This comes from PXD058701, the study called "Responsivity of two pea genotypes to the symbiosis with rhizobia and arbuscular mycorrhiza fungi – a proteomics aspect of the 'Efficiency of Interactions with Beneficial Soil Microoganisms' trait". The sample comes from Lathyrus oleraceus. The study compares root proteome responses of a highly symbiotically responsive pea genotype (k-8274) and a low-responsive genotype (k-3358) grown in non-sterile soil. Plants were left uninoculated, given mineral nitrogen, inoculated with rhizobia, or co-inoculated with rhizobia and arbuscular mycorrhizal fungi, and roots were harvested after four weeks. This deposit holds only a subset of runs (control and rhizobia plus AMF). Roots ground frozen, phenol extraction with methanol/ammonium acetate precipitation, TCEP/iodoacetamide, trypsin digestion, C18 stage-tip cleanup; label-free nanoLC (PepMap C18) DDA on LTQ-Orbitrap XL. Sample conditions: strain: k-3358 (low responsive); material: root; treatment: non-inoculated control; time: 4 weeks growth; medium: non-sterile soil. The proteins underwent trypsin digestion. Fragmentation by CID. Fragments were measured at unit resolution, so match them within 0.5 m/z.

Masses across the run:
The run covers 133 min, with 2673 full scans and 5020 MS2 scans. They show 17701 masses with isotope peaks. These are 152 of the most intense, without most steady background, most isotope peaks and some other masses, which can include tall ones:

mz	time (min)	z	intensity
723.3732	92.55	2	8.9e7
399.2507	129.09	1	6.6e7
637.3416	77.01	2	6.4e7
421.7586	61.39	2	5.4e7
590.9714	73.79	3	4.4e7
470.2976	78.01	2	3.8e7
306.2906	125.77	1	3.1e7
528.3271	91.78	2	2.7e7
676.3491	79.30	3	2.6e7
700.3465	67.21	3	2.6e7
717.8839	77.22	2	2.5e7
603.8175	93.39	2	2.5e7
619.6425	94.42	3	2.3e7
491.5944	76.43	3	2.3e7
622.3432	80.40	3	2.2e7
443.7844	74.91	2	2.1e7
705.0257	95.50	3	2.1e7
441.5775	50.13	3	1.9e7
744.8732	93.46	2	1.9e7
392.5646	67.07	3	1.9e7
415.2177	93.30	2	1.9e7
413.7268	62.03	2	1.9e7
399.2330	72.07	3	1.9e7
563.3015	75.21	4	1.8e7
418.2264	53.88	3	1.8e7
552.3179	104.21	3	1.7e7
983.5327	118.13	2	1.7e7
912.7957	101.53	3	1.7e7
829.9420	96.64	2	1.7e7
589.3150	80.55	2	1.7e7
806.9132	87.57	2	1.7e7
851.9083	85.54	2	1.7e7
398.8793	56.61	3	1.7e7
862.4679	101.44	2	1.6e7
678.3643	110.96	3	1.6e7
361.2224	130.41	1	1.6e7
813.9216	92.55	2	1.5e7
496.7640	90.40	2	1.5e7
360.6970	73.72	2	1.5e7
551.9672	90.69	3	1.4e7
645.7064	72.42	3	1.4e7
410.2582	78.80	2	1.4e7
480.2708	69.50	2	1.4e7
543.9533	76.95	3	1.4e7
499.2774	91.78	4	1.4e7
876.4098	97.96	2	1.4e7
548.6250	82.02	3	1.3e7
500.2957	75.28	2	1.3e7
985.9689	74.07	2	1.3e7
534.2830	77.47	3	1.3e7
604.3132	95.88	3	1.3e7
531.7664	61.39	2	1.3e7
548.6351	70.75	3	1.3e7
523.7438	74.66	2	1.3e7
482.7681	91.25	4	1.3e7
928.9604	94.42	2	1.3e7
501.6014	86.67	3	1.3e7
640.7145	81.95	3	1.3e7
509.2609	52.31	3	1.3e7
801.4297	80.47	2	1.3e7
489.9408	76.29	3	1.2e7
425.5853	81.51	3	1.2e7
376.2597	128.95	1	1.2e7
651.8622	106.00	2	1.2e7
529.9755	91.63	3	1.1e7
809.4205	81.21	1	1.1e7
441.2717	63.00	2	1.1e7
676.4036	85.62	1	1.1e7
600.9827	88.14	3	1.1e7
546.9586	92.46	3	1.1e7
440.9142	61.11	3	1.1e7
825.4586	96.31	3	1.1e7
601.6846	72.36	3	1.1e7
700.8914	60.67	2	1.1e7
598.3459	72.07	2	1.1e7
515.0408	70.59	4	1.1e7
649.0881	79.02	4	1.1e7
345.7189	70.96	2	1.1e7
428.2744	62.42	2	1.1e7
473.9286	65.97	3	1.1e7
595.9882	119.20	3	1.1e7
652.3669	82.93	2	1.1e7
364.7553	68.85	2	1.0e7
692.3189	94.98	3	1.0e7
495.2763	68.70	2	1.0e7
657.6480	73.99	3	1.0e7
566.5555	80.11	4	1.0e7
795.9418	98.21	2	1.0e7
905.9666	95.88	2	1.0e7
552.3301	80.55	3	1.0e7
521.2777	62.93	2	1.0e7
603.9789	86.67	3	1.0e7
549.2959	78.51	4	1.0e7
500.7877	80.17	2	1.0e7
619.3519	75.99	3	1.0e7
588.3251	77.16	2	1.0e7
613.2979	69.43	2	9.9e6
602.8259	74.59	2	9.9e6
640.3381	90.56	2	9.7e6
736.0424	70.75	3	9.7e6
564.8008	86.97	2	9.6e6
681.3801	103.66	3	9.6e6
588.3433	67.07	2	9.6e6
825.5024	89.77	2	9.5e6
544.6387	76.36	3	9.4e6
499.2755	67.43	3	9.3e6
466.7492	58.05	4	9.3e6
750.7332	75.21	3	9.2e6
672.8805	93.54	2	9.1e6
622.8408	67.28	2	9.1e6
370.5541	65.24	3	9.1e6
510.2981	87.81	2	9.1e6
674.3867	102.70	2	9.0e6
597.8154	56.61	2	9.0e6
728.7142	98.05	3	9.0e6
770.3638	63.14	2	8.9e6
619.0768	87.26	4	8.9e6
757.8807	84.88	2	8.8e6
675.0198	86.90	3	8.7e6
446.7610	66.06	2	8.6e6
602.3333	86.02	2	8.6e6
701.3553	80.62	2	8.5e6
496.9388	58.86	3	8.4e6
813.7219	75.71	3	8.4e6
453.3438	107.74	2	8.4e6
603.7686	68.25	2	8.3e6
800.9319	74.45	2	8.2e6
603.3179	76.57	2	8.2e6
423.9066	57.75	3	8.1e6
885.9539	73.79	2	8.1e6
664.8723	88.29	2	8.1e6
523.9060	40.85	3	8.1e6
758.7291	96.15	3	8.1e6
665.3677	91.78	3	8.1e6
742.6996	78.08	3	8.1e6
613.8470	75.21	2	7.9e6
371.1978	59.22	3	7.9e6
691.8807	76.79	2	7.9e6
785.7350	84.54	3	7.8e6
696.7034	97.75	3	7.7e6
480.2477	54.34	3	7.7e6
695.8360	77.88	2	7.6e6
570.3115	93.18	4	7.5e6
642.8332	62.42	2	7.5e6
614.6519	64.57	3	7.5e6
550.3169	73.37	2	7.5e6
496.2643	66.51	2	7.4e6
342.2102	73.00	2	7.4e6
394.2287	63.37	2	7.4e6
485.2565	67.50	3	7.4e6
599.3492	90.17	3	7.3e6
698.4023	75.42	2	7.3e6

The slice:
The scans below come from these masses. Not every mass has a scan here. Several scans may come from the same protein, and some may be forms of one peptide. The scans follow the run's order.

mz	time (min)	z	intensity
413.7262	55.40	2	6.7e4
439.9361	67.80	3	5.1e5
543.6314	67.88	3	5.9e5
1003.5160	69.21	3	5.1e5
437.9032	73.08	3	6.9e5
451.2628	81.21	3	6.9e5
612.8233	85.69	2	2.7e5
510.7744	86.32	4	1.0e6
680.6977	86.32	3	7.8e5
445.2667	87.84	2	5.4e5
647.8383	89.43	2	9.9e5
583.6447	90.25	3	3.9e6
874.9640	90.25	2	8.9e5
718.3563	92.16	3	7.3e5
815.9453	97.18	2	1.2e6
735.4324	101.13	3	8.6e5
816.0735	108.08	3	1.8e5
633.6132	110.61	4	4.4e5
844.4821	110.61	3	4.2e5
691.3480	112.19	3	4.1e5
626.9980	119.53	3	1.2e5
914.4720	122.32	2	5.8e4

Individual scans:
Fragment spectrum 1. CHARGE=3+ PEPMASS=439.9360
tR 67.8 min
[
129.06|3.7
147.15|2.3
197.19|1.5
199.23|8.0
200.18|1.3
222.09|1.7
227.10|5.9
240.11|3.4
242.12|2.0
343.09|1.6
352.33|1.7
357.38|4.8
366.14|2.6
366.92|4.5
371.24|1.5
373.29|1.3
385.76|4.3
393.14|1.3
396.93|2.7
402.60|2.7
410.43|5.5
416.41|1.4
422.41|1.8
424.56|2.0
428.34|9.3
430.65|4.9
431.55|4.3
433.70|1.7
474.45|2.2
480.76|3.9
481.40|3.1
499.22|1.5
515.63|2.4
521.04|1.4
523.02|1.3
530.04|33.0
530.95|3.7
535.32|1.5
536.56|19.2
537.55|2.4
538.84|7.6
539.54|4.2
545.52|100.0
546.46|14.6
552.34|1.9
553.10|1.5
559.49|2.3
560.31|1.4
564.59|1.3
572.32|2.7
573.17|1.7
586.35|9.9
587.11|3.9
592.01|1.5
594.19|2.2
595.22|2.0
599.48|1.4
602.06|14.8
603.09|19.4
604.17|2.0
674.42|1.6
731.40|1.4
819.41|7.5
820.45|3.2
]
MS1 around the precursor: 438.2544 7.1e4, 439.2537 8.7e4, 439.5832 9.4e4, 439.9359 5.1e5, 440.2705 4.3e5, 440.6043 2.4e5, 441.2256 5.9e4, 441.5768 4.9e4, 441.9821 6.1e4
Fragment ions: y1 147.15, y4 559.49, y6 819.41, y6^2 410.43, y7^2 474.45, y8^2 538.84, y9^2 603.09, b8^2 530.04, b9^2 586.35, y1-H2O 129.06, b4-H2O 481.40, y6 iso1 820.45
Top hit: LKEKPYWIIK
Confidence in the match: very strong, 99%

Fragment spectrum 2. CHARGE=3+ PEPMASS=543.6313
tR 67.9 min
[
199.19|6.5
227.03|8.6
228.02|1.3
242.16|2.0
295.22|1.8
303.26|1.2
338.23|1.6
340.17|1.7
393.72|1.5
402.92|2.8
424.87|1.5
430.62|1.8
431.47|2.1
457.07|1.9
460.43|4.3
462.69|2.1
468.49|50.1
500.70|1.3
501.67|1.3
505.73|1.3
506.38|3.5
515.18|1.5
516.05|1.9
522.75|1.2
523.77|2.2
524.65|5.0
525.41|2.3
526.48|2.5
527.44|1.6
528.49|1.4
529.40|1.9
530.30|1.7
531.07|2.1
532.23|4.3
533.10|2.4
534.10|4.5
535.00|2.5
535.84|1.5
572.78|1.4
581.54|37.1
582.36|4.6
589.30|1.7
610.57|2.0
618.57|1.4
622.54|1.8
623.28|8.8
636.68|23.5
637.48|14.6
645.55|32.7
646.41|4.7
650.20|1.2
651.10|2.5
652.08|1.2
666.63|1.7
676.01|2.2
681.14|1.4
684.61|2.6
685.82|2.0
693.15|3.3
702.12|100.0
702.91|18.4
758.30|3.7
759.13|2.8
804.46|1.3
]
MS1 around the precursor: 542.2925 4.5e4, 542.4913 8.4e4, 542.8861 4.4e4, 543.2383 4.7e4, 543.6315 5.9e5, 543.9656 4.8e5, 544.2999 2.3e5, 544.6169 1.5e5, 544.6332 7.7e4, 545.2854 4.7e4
Fragment ions: y7^2 402.92, y8^2 460.43, y10^2 581.54, y11^2 645.55, y12^2 702.12, b2 227.03, a2 199.19, y12^3 or b4 468.49, y11-H2O^2 or y11-NH3^2 636.68
Top hit: LLIQNQDEMIKAGR
Confidence in the match: very strong, 99%

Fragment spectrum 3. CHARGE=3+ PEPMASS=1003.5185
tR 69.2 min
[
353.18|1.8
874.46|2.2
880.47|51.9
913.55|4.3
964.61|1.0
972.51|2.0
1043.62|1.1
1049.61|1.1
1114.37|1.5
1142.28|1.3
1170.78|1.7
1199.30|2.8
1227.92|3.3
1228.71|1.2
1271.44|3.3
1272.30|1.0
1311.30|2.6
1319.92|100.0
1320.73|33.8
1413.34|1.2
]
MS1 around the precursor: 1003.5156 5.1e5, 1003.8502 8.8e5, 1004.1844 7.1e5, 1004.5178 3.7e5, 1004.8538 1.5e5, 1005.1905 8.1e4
Fragment ions: y9 972.51, y10 1043.62, y29^2 1199.30, y30^2 1227.92, y31^2 1271.44, y32^2 1319.92, y32^3 880.47, y33^3 913.55
Top hit: LASVPSGGGGGAVALSAASGGGAAAAAPAAEAKEEK
Confidence in the match: strong, 90%

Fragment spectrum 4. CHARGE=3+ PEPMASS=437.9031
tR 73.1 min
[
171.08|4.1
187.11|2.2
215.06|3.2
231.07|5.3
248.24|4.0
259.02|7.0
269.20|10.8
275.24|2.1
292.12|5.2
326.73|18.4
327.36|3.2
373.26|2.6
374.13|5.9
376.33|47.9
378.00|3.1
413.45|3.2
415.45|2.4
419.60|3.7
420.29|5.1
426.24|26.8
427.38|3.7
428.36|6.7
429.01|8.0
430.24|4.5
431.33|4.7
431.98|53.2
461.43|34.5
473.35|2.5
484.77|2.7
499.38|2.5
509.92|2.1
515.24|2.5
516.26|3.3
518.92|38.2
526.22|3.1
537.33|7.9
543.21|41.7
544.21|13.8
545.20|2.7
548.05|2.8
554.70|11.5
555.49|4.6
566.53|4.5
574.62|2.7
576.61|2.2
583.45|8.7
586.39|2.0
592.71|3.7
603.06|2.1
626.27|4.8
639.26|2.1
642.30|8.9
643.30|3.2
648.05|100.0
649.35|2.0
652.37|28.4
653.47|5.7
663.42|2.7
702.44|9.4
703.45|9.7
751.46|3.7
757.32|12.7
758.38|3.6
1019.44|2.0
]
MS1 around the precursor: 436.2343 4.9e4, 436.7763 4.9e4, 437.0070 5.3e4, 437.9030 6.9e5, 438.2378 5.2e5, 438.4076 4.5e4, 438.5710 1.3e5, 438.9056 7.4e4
Fragment ions: y2 275.24, y4 537.33, y4^2 269.20, y5 652.37, y5^2 326.73, y6 751.46, y6^2 376.33, y8^2 461.43, y9^2 518.92, b3-NH3 374.13, b5-H2O 543.21, b6-H2O 642.30, b7-H2O 757.32, b10^2 or y10-H2O^2 583.45, parent-H2O^3 431.98, b5-H2O iso1 544.21, b6-H2O iso1 643.30, y5 iso1 653.47
Top hit: QFDGLVDVYKK
Confidence in the match: very strong, 99%

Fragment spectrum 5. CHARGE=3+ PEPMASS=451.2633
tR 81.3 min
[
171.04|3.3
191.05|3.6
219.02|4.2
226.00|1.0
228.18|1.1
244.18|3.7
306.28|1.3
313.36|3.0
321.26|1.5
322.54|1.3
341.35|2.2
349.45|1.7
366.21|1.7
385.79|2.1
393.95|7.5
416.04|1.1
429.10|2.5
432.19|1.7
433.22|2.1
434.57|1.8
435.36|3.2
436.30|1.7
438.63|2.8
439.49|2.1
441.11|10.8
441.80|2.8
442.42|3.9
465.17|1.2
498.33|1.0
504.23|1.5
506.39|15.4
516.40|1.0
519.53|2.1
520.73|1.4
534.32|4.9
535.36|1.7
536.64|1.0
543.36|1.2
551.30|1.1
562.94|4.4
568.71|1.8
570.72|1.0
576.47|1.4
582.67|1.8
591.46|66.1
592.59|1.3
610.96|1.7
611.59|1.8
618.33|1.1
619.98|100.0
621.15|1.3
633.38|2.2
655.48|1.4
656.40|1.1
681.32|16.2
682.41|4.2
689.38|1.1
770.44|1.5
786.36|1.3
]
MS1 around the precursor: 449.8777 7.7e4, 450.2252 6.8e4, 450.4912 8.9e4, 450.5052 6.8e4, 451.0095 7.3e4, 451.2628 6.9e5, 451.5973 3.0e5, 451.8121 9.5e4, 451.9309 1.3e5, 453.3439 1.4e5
Fragment ions: y2 244.18, y5 633.38, y6^2 385.79, y8^2 506.39, y9^2 562.94, y10^2 591.46, y11^2 619.98, b2 171.04, b4 341.35, y7-H2O^2 or y7-NH3^2 441.11
Top hit: LGGLLQHEIFPK
Confidence in the match: very strong, 99%

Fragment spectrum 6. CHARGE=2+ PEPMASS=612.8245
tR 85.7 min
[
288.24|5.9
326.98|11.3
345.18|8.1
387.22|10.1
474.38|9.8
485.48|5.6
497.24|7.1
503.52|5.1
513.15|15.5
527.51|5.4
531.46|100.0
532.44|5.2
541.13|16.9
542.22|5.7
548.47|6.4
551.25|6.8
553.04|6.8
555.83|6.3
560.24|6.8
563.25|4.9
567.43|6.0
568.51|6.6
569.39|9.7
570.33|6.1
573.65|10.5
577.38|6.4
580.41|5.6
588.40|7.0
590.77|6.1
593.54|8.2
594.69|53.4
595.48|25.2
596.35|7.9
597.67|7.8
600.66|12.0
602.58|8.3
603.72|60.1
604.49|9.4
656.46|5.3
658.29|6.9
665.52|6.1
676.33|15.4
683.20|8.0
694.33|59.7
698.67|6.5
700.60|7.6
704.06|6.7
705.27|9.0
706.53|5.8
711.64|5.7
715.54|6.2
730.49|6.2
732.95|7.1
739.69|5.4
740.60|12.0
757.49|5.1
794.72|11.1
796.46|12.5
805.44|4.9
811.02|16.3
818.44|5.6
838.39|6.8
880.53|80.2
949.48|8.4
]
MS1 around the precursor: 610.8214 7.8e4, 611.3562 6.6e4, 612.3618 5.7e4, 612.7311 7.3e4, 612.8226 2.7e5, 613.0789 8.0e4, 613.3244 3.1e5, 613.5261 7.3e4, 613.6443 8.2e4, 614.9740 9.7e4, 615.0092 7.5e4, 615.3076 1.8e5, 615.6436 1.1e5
Fragment ions: y2 288.24, y3 387.22, y4 474.38, y5 531.46, y7 880.53, y9^2 541.13, b4 345.18, b8 838.39, b5-H2O or y5-H2O 513.15, b6-H2O or y6-H2O 676.33, y6 or b6 694.33, parent-H2O^2 603.72, y5 iso1 532.44
Top hit: GSSIWYGSVLR
Confidence in the match: very strong, 99%

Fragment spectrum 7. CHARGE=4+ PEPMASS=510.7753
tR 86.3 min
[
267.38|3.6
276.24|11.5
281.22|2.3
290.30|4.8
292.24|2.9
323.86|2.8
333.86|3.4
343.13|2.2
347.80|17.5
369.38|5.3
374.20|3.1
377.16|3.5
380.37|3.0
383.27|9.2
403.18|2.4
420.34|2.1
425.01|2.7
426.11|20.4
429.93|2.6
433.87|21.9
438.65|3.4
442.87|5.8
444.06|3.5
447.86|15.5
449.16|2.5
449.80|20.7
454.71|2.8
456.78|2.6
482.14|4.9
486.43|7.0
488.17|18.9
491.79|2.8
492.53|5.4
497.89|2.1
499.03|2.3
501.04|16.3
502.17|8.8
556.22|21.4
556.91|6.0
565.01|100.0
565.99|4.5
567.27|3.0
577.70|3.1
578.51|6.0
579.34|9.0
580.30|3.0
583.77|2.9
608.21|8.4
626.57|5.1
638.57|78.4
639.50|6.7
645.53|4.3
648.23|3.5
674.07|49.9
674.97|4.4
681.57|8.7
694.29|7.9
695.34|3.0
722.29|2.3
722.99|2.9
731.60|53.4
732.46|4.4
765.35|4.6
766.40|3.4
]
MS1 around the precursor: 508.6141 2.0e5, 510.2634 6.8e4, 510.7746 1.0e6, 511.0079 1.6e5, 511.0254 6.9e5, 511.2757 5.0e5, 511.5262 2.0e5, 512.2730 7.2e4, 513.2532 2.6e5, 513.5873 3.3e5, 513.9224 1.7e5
Fragment ions: y9^2 501.04, y10^2 565.01, y11^2 638.57, y11^3 426.11, y12^2 674.07, y12^3 449.80, y13^2 731.60, y13^3 488.17, b2 292.24, b5 579.34, b6 694.29, b6^2 347.80, b7 765.35, b7^2 383.27, b5 iso1 580.30, b6 iso1 695.34
Top hit: YKSSLDAFQQILKNEGAK
Confidence in the match: very strong, 99%

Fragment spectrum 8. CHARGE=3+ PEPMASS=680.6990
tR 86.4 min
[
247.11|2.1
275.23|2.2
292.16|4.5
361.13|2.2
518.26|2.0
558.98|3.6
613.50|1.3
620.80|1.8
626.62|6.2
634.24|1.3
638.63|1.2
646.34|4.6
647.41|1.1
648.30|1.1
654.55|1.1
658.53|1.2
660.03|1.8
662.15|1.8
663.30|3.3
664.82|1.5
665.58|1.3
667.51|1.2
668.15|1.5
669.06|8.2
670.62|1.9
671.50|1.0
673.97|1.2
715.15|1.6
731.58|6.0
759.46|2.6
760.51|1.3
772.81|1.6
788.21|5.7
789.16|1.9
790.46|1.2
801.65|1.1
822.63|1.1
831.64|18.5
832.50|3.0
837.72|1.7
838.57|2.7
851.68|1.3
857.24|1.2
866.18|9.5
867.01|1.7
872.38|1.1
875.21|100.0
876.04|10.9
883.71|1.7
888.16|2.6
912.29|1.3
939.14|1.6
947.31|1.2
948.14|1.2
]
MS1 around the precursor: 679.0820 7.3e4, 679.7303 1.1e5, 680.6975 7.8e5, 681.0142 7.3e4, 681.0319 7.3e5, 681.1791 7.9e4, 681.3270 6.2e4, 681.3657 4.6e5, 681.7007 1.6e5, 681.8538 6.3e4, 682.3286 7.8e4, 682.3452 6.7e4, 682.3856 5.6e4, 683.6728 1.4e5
Fragment ions: y6 646.34, y7 759.46, y13^2 731.58, y14^2 788.21, y15^2 831.64, y16^2 875.21, b2 292.16, y16-H2O^2 866.18, b3-H2O 361.13, y6 iso1 647.41, y7 iso1 760.51
Top hit: YKSSLDAFQQILKNEGAK
Confidence in the match: very strong, 99%

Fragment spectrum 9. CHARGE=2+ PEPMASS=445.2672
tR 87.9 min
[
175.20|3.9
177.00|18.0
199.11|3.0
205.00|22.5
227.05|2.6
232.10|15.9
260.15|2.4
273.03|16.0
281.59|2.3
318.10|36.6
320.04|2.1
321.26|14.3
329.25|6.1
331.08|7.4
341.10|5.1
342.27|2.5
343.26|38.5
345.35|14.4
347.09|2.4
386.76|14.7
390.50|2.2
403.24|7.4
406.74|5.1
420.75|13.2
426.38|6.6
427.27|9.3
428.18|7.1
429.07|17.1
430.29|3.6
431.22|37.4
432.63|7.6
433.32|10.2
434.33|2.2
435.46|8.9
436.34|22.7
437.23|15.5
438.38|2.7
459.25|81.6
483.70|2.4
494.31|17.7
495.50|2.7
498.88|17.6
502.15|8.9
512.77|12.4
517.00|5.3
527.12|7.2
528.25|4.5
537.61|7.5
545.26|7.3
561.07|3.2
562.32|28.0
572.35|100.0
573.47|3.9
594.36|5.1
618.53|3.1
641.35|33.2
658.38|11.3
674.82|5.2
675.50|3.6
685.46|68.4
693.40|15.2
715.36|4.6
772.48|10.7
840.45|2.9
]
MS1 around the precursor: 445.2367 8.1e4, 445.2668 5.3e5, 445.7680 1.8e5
Fragment ions: y1 175.20, y2 232.10, y3 345.35, y4 459.25, y5 572.35, y6 685.46, y6^2 343.26, b2 205.00, b3 318.10, b4 431.22, b5 545.26, b6 658.38, b7 715.36, b6-NH3 641.35, a2 177.00, a4 403.24, parent-H2O^2 436.34, y5 iso1 573.47
Top hit: GFLINIGR
Confidence in the match: weak, 50%
Also possible: GFLLNLGR, weak, 50%

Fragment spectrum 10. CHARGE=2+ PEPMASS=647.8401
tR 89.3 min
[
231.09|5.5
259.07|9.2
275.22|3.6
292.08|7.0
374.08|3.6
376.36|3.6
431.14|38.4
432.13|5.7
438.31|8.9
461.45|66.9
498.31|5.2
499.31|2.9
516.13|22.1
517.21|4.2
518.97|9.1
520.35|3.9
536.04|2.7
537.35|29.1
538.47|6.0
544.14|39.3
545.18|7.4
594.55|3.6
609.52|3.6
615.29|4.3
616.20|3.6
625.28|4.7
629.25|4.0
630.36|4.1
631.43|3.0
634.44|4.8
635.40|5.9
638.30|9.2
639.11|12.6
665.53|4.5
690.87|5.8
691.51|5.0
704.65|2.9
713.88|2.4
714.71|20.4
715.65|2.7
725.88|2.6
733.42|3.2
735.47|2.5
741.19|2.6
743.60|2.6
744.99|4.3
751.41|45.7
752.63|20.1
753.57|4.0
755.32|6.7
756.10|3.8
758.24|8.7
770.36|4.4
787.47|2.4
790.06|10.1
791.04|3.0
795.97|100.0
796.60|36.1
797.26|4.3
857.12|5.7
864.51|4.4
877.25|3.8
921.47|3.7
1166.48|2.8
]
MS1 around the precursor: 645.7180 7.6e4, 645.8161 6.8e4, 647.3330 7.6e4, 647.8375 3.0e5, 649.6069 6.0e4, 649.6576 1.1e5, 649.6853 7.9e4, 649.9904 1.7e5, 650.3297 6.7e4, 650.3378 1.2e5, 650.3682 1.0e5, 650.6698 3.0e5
Against scan 4, this peptide measures about 17.02 Da lighter. Recurring here: that scan's y2, y4, y6, y8^2 and y9^2.
Fragment ions: y2 275.22, y3 438.31, y4 537.35, y6 751.41, y7 864.51, y8 921.47, y8^2 461.45, y9^2 518.97, b2 259.07, b3 374.08, b4 431.14, b5 544.14, b7 758.24, y4-NH3 520.35, y5-H2O 634.44, y5-NH3 635.40, y6-H2O 733.42, b6-H2O 625.28, b7-NH3 741.19, a2 231.09, a5 516.13, a6 615.29, parent-H2O^2 639.11, b4 iso1 432.13, y4 iso1 538.47, b5 iso1 545.18
Top hit: [Gln->pyro-Glu]-QFDGLVDVYKK
Confidence in the match: very strong, 99%

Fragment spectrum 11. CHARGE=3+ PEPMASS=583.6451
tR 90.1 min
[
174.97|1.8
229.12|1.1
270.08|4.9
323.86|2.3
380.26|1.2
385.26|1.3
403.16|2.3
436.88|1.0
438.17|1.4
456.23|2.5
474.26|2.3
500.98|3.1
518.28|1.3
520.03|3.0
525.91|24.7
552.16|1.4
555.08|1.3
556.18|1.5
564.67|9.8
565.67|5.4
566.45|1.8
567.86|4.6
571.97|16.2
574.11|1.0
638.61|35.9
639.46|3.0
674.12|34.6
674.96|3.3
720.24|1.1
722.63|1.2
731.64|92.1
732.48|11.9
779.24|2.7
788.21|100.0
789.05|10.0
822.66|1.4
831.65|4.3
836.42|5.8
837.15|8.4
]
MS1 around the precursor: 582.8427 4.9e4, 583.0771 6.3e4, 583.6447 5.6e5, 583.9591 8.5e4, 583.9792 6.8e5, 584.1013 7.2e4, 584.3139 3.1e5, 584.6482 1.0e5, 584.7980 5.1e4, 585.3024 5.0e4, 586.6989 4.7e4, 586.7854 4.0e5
Relative to scan 7, the neutral mass is about 291.16 Da lighter. Shared peaks include that scan's y9^2, y10^2, y11^2, y12^2 and y13^2. Shifted by that mass: that scan's b6 to 403.16 (b4 here), b7 to 474.26 (b5 here).
Fragment ions: y6^2 323.86, y9^2 500.98, y10^2 564.67, y11^2 638.61, y12^2 674.12, y13^2 731.64, y14^2 788.21, y14^3 525.91, y15^2 831.65, b4 403.16, b5 474.26, b3-H2O 270.08, b5-H2O 456.23
Top hit: SSLDAFQQILKNEGAK
Confidence in the match: very strong, 99%

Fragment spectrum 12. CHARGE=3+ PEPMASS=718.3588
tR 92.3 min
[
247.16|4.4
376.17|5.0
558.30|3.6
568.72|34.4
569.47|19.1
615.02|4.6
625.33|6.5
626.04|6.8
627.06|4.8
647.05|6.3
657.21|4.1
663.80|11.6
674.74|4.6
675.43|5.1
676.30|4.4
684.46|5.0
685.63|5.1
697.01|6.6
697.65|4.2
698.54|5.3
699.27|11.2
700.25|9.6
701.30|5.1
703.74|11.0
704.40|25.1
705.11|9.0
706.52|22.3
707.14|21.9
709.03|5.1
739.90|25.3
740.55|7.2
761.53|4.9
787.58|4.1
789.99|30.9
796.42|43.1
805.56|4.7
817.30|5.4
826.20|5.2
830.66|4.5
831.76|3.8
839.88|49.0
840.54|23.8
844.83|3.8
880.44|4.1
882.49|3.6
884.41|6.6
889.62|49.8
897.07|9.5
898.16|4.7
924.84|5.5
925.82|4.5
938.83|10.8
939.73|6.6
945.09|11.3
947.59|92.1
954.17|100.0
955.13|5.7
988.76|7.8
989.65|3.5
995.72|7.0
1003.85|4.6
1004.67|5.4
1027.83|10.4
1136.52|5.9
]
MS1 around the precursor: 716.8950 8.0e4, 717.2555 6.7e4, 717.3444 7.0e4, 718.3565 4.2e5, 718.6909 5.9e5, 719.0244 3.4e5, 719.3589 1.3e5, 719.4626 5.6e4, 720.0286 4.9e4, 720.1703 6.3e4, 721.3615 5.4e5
Fragment ions: y11^2 647.05, y12^2 704.40, y13^2 739.90, y14^2 796.42, y15^2 839.88, y16^2 889.62, y17^2 954.17, y18^2 1027.83, b2 247.16, b3 376.17, b6 675.43, y17-H2O^2 945.09
Top hit: VFEVSLADLQGDEDNAFRK
Confidence in the match: very strong, 99%

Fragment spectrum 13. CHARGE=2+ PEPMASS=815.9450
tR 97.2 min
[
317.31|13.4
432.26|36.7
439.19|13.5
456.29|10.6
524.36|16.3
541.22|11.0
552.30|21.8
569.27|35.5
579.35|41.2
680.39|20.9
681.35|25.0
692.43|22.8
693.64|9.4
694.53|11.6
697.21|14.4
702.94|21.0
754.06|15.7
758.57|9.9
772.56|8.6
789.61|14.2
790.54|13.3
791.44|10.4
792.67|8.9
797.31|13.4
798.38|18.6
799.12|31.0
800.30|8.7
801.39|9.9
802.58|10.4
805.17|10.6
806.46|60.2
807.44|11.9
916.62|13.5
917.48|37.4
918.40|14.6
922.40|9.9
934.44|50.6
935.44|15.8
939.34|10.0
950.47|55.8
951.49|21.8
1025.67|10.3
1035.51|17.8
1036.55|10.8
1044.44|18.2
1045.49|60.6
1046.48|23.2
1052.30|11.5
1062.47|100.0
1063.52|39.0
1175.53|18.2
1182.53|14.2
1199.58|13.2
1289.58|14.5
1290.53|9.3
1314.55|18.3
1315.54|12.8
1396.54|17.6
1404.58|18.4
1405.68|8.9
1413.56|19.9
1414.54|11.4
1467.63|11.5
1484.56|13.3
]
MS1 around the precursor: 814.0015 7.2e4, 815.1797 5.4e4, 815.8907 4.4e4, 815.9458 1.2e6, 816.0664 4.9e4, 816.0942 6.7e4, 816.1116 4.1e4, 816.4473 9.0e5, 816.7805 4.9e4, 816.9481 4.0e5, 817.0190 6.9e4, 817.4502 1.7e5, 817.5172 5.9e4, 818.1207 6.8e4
Fragment ions: y3 317.31, y4 432.26, y5 579.35, y6 692.43, y7 806.46, y8 934.44, y9 1062.47, y10 1175.53, y11 1289.58, y12 1404.58, y12^2 702.94, b4 456.29, b5 569.27, b6 697.21, b8 939.34, b10 1199.58, b11 1314.55, b12 1413.56, b13 1484.56, y9-H2O 1044.44, y9-NH3 1045.49, b4-NH3 439.19, b5-NH3 552.30, b6-NH3 680.39, b8-NH3 922.40, b9-NH3 1035.51, b10-NH3 1182.53, b13-NH3 1467.63, a5 541.22, y7 iso1 807.44, y8 iso1 935.44, b9-NH3 iso1 1036.55, y9-NH3 iso1 1046.48, y9 iso1 1063.52, y11 iso1 1290.53, b11 iso1 1315.54, y12 iso1 1405.68, b12 iso1 1414.54
Top hit: LLDNIQQNLFDVAK
Confidence in the match: very strong, 99%

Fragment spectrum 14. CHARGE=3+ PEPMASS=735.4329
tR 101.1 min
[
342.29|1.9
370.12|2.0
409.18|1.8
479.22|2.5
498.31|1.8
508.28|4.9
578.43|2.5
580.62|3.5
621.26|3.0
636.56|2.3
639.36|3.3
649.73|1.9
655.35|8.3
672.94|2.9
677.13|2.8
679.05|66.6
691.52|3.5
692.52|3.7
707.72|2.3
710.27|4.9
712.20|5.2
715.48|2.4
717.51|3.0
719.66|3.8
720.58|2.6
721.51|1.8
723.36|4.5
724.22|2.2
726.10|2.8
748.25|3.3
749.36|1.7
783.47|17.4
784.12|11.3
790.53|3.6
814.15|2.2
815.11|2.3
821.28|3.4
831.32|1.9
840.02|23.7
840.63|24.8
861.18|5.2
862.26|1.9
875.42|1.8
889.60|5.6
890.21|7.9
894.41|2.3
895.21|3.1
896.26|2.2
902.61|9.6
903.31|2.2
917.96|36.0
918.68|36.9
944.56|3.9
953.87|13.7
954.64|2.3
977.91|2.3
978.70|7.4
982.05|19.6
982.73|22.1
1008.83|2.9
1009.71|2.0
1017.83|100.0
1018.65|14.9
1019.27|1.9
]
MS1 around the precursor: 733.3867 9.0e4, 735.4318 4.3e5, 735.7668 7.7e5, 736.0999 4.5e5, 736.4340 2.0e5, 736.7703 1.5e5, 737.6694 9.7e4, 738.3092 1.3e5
Fragment ions: y4 479.22, y6 691.52, y7 790.53, y8 918.68, y12^2 719.66, y14^2 783.47, y15^2 840.02, y16^2 889.60, y17^2 917.96, y18^2 953.87, y19^2 982.05, y19^3 655.35, y20^2 1017.83, y20^3 679.05, b5 370.12, b8 639.36, b17^2 814.15, b7-H2O 508.28
Top hit: AVAGAGVLAGYDKLQVLVFGKK
Confidence in the match: very strong, 99%

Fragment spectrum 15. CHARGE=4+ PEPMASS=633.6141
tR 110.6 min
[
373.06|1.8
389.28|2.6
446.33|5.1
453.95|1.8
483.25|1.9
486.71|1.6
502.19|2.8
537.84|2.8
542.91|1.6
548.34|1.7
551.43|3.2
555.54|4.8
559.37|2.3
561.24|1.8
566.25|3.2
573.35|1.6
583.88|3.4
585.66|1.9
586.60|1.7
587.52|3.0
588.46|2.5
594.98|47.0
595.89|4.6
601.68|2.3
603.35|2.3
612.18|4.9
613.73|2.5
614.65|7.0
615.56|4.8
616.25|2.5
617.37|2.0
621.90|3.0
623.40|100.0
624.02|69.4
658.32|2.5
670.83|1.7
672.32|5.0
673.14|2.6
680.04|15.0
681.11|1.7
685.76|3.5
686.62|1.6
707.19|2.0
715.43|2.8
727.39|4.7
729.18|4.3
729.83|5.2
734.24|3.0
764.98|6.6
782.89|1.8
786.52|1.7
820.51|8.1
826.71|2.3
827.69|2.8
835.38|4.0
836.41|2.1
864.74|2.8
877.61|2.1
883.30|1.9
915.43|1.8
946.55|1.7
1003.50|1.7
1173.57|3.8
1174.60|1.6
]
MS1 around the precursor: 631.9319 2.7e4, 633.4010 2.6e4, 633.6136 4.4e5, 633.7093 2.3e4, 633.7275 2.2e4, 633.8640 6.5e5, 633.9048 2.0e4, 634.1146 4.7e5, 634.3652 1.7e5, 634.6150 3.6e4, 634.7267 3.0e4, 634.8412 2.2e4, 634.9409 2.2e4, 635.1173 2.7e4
Fragment ions: y12^2 594.98, y13^2 623.40, y14^2 680.04, y16^2 764.98, b11 1173.57, y7-NH3 715.43, b11 iso1 1174.60
Top hit: MKVIAAYLLAVLGGNTSPSAADIKK
Confidence in the match: strong, 90%

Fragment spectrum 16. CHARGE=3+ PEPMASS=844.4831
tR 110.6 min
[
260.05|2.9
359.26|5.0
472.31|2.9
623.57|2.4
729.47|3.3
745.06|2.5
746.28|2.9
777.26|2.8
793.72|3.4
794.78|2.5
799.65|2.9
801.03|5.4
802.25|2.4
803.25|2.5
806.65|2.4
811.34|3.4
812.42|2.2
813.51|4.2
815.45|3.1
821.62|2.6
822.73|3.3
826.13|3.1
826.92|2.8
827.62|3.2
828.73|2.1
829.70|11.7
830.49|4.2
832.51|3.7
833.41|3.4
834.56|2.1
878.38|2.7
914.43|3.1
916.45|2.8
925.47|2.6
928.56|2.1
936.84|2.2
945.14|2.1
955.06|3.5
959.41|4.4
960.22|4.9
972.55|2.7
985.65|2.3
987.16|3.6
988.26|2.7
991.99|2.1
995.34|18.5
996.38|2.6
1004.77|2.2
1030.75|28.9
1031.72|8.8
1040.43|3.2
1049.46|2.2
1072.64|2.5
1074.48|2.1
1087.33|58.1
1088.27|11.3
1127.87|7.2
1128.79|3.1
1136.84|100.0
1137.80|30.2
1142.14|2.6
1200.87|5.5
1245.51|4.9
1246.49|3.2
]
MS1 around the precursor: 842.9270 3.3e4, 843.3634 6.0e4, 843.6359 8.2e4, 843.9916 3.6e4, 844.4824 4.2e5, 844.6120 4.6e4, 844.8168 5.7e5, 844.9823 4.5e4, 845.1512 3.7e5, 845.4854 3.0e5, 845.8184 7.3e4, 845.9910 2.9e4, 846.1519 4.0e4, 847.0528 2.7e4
Fragment ions: y8 829.70, y9 916.45, y13^2 623.57, y15^2 729.47, y17^2 821.62, y20^2 995.34, y21^2 1030.75, y22^2 1087.33, y23^2 1136.84, y24^2 1200.87, b2 260.05, b3 359.26, b4 472.31, b22^2 1072.64, b9-H2O 985.65
Top hit: MKVIAAYLLAVLGGNTSPSAADIKK
Confidence in the match: very strong, 99%

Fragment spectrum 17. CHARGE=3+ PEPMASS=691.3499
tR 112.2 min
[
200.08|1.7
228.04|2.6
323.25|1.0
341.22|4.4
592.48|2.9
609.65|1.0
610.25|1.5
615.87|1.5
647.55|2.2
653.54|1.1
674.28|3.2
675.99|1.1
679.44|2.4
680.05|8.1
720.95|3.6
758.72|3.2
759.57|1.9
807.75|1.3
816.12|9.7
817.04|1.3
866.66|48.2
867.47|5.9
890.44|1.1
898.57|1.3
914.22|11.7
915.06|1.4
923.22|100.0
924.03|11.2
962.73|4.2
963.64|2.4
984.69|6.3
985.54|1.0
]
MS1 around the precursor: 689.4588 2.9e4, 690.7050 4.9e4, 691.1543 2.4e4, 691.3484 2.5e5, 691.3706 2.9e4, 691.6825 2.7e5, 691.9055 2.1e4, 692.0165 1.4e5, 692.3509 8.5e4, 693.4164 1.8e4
Fragment ions: y10^2 592.48, y12^2 758.72, y13^2 816.12, y14^2 866.66, y15^2 923.22, b2 228.04, b3 341.22, b12^2 720.95, y15-H2O^2 914.22
Top hit: NLLTNFWGMDFTTDKLR
Confidence in the match: strong, 90%

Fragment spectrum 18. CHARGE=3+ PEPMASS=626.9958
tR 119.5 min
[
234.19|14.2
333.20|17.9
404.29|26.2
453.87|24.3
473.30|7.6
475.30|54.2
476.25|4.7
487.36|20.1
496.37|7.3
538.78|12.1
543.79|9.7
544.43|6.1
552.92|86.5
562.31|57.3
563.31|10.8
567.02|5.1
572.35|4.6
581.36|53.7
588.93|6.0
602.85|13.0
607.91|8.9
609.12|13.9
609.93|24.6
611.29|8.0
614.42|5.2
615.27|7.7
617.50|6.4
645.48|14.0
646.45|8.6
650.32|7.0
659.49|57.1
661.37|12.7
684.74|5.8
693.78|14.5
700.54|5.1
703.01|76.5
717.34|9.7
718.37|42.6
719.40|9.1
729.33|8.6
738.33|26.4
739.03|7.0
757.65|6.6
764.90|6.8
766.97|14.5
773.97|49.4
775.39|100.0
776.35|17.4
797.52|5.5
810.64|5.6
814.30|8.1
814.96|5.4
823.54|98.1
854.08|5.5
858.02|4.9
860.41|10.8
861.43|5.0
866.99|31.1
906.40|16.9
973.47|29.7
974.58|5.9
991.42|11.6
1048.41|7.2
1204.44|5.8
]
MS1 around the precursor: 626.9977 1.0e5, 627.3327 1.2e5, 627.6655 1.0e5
Fragment ions: y2 234.19, y3 333.20, y4 404.29, y5 475.30, y6 562.31, y7 661.37, y8 718.37, y9 775.39, y10 906.40, y10^2 453.87, b7 860.41, b8 973.47, b8^2 487.36, b9^2 552.92, b10^2 581.36, b11^2 609.93, b12^2 659.49, b13^2 703.01, b14^2 738.33, b15^2 773.97, b16^2 823.54, b17^2 866.99, b9-H2O^2 543.79, b10-H2O^2 572.35, b12-H2O^2 650.32, b13-H2O^2 693.78, b14-H2O^2 729.33, b15-H2O^2 764.90, b17-H2O^2 858.02, y5 iso1 476.25, y6 iso1 563.31, y8 iso1 719.40, y9 iso1 776.35, b7 iso1 861.43, b8 iso1 974.58
Top hit: SHFLIDFLMGGVSAAVSK
Confidence in the match: very strong, 99%

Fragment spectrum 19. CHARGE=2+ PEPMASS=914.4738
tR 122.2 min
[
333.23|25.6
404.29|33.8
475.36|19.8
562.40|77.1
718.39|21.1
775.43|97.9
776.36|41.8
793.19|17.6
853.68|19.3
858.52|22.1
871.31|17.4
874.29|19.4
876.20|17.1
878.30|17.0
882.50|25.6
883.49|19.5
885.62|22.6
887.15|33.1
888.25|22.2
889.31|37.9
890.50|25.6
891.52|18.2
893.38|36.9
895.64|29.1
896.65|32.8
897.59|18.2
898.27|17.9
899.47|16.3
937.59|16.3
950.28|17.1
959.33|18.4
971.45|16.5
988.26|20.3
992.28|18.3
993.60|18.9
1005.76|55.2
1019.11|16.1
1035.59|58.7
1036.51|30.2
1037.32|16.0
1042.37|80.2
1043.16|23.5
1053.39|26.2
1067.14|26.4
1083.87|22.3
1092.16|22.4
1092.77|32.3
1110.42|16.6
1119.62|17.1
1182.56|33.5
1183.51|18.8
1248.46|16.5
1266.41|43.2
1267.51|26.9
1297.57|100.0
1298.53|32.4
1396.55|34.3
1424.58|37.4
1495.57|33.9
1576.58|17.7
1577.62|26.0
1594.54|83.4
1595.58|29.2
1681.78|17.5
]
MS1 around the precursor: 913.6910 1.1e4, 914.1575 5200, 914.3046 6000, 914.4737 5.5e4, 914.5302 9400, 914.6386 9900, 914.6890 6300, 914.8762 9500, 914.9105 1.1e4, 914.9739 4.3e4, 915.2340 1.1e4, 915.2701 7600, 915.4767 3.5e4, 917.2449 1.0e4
Fragment ions: y3 333.23, y4 404.29, y5 475.36, y6 562.40, y8 718.39, y9 775.43, y11 1035.59, y12 1182.56, y13 1297.57, y14 1396.55, b7 793.19, b9 1053.39, b10 1110.42, b12 1266.41, b14 1424.58, b15 1495.57, b16 1594.54, b17 1681.78, b8-NH3 889.31, b12-H2O 1248.46, b16-H2O 1576.58, b16-NH3 1577.62, a8 878.30, y9 iso1 776.36, b8-NH3 iso1 890.50, y11 iso1 1036.51, y12 iso1 1183.51, b12 iso1 1267.51, y13 iso1 1298.53, b16 iso1 1595.58
Top hit: GNFLVDFLM[Oxidation]GGVSAAVSK
Confidence in the match: very strong, 99%

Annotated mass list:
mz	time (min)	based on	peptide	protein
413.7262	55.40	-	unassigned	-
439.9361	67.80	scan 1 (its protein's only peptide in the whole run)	LKEKPYWIIK	Cysteine proteinase 15A (P25804) (rests on one peptide)
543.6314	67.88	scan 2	LLIQNQDEMIKAGR	ADP/ATP translocase (A0A9D5AIV8)
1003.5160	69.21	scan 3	LASVPSGGGGGAVALSAASGGGAAAAAPAAEAKEEK	Uncharacterized protein (A0A9D5AMG1)
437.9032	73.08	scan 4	QFDGLVDVYKK	ADP/ATP translocase (A0A9D5AIV8) (or a close relative)
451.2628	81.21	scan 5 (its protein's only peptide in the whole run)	LGGLLQHEIFPK	Voltage-dependent anion-selective channel protein 2 (A0A9D4YH14) (rests on one peptide)
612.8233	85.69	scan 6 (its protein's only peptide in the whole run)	GSSIWYGSVLR	Gamma carbonic anhydrase 2 (A0A9D4WJY9) (rests on one peptide)
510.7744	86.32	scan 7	YKSSLDAFQQILKNEGAK	ADP/ATP translocase (A0A9D5AIV8)
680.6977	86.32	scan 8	YKSSLDAFQQILKNEGAK	ADP/ATP translocase (A0A9D5AIV8)
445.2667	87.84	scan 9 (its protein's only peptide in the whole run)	GFLINIGR (I or L uncertain)	Leucine-rich repeat-containing N-terminal plant-type domain-containing protein (A0A9D4XNJ1) (rests on one peptide)
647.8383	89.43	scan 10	[Gln->pyro-Glu]-QFDGLVDVYKK	ADP/ATP translocase (A0A9D5AIV8) (or a close relative)
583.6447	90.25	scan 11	SSLDAFQQILKNEGAK	ADP/ATP translocase (A0A9D5AIV8)
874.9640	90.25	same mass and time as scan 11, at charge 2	SSLDAFQQILKNEGAK	ADP/ATP translocase (A0A9D5AIV8)
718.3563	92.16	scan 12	VFEVSLADLQGDEDNAFRK	Small ribosomal subunit protein eS1 (A0A9D5AY71)
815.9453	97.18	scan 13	LLDNIQQNLFDVAK	proline--tRNA ligase (A0A9D4XU55)
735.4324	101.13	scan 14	AVAGAGVLAGYDKLQVLVFGKK	ADP/ATP translocase (A0A9D5AIV8)
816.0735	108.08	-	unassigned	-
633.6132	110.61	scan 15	MKVIAAYLLAVLGGNTSPSAADIKK	Uncharacterized protein (A0A9D5AMG1)
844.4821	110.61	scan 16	MKVIAAYLLAVLGGNTSPSAADIKK	Uncharacterized protein (A0A9D5AMG1)
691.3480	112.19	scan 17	NLLTNFWGMDFTTDKLR	Small ribosomal subunit protein eS1 (A0A9D5AY71)
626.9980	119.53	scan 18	SHFLIDFLMGGVSAAVSK	ADP/ATP translocase (A0A9D5AIV8)
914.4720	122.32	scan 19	GNFLVDFLM[Oxidation]GGVSAAVSK	a variant or close relative of ADP/ATP translocase (A0A9D5AIV8)

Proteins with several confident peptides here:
- Scans 2, 4, 7, 8, 10, 11, 14, 18 and 19: 7 peptides of ADP/ATP translocase (KIW84_055775, A0A9D5AIV8) or of its close relatives.
- Scans 3, 15 and 16: 2 peptides of Uncharacterized protein (KIW84_057178, A0A9D5AMG1). These scans cover residues 1-25 and 62-97 of its 115 residues.
- Scans 12 and 17: 2 peptides of Small ribosomal subunit protein eS1 (KIW84_046421, A0A9D5AY71). These scans cover residues 102-120 and 132-148 of its 298 residues.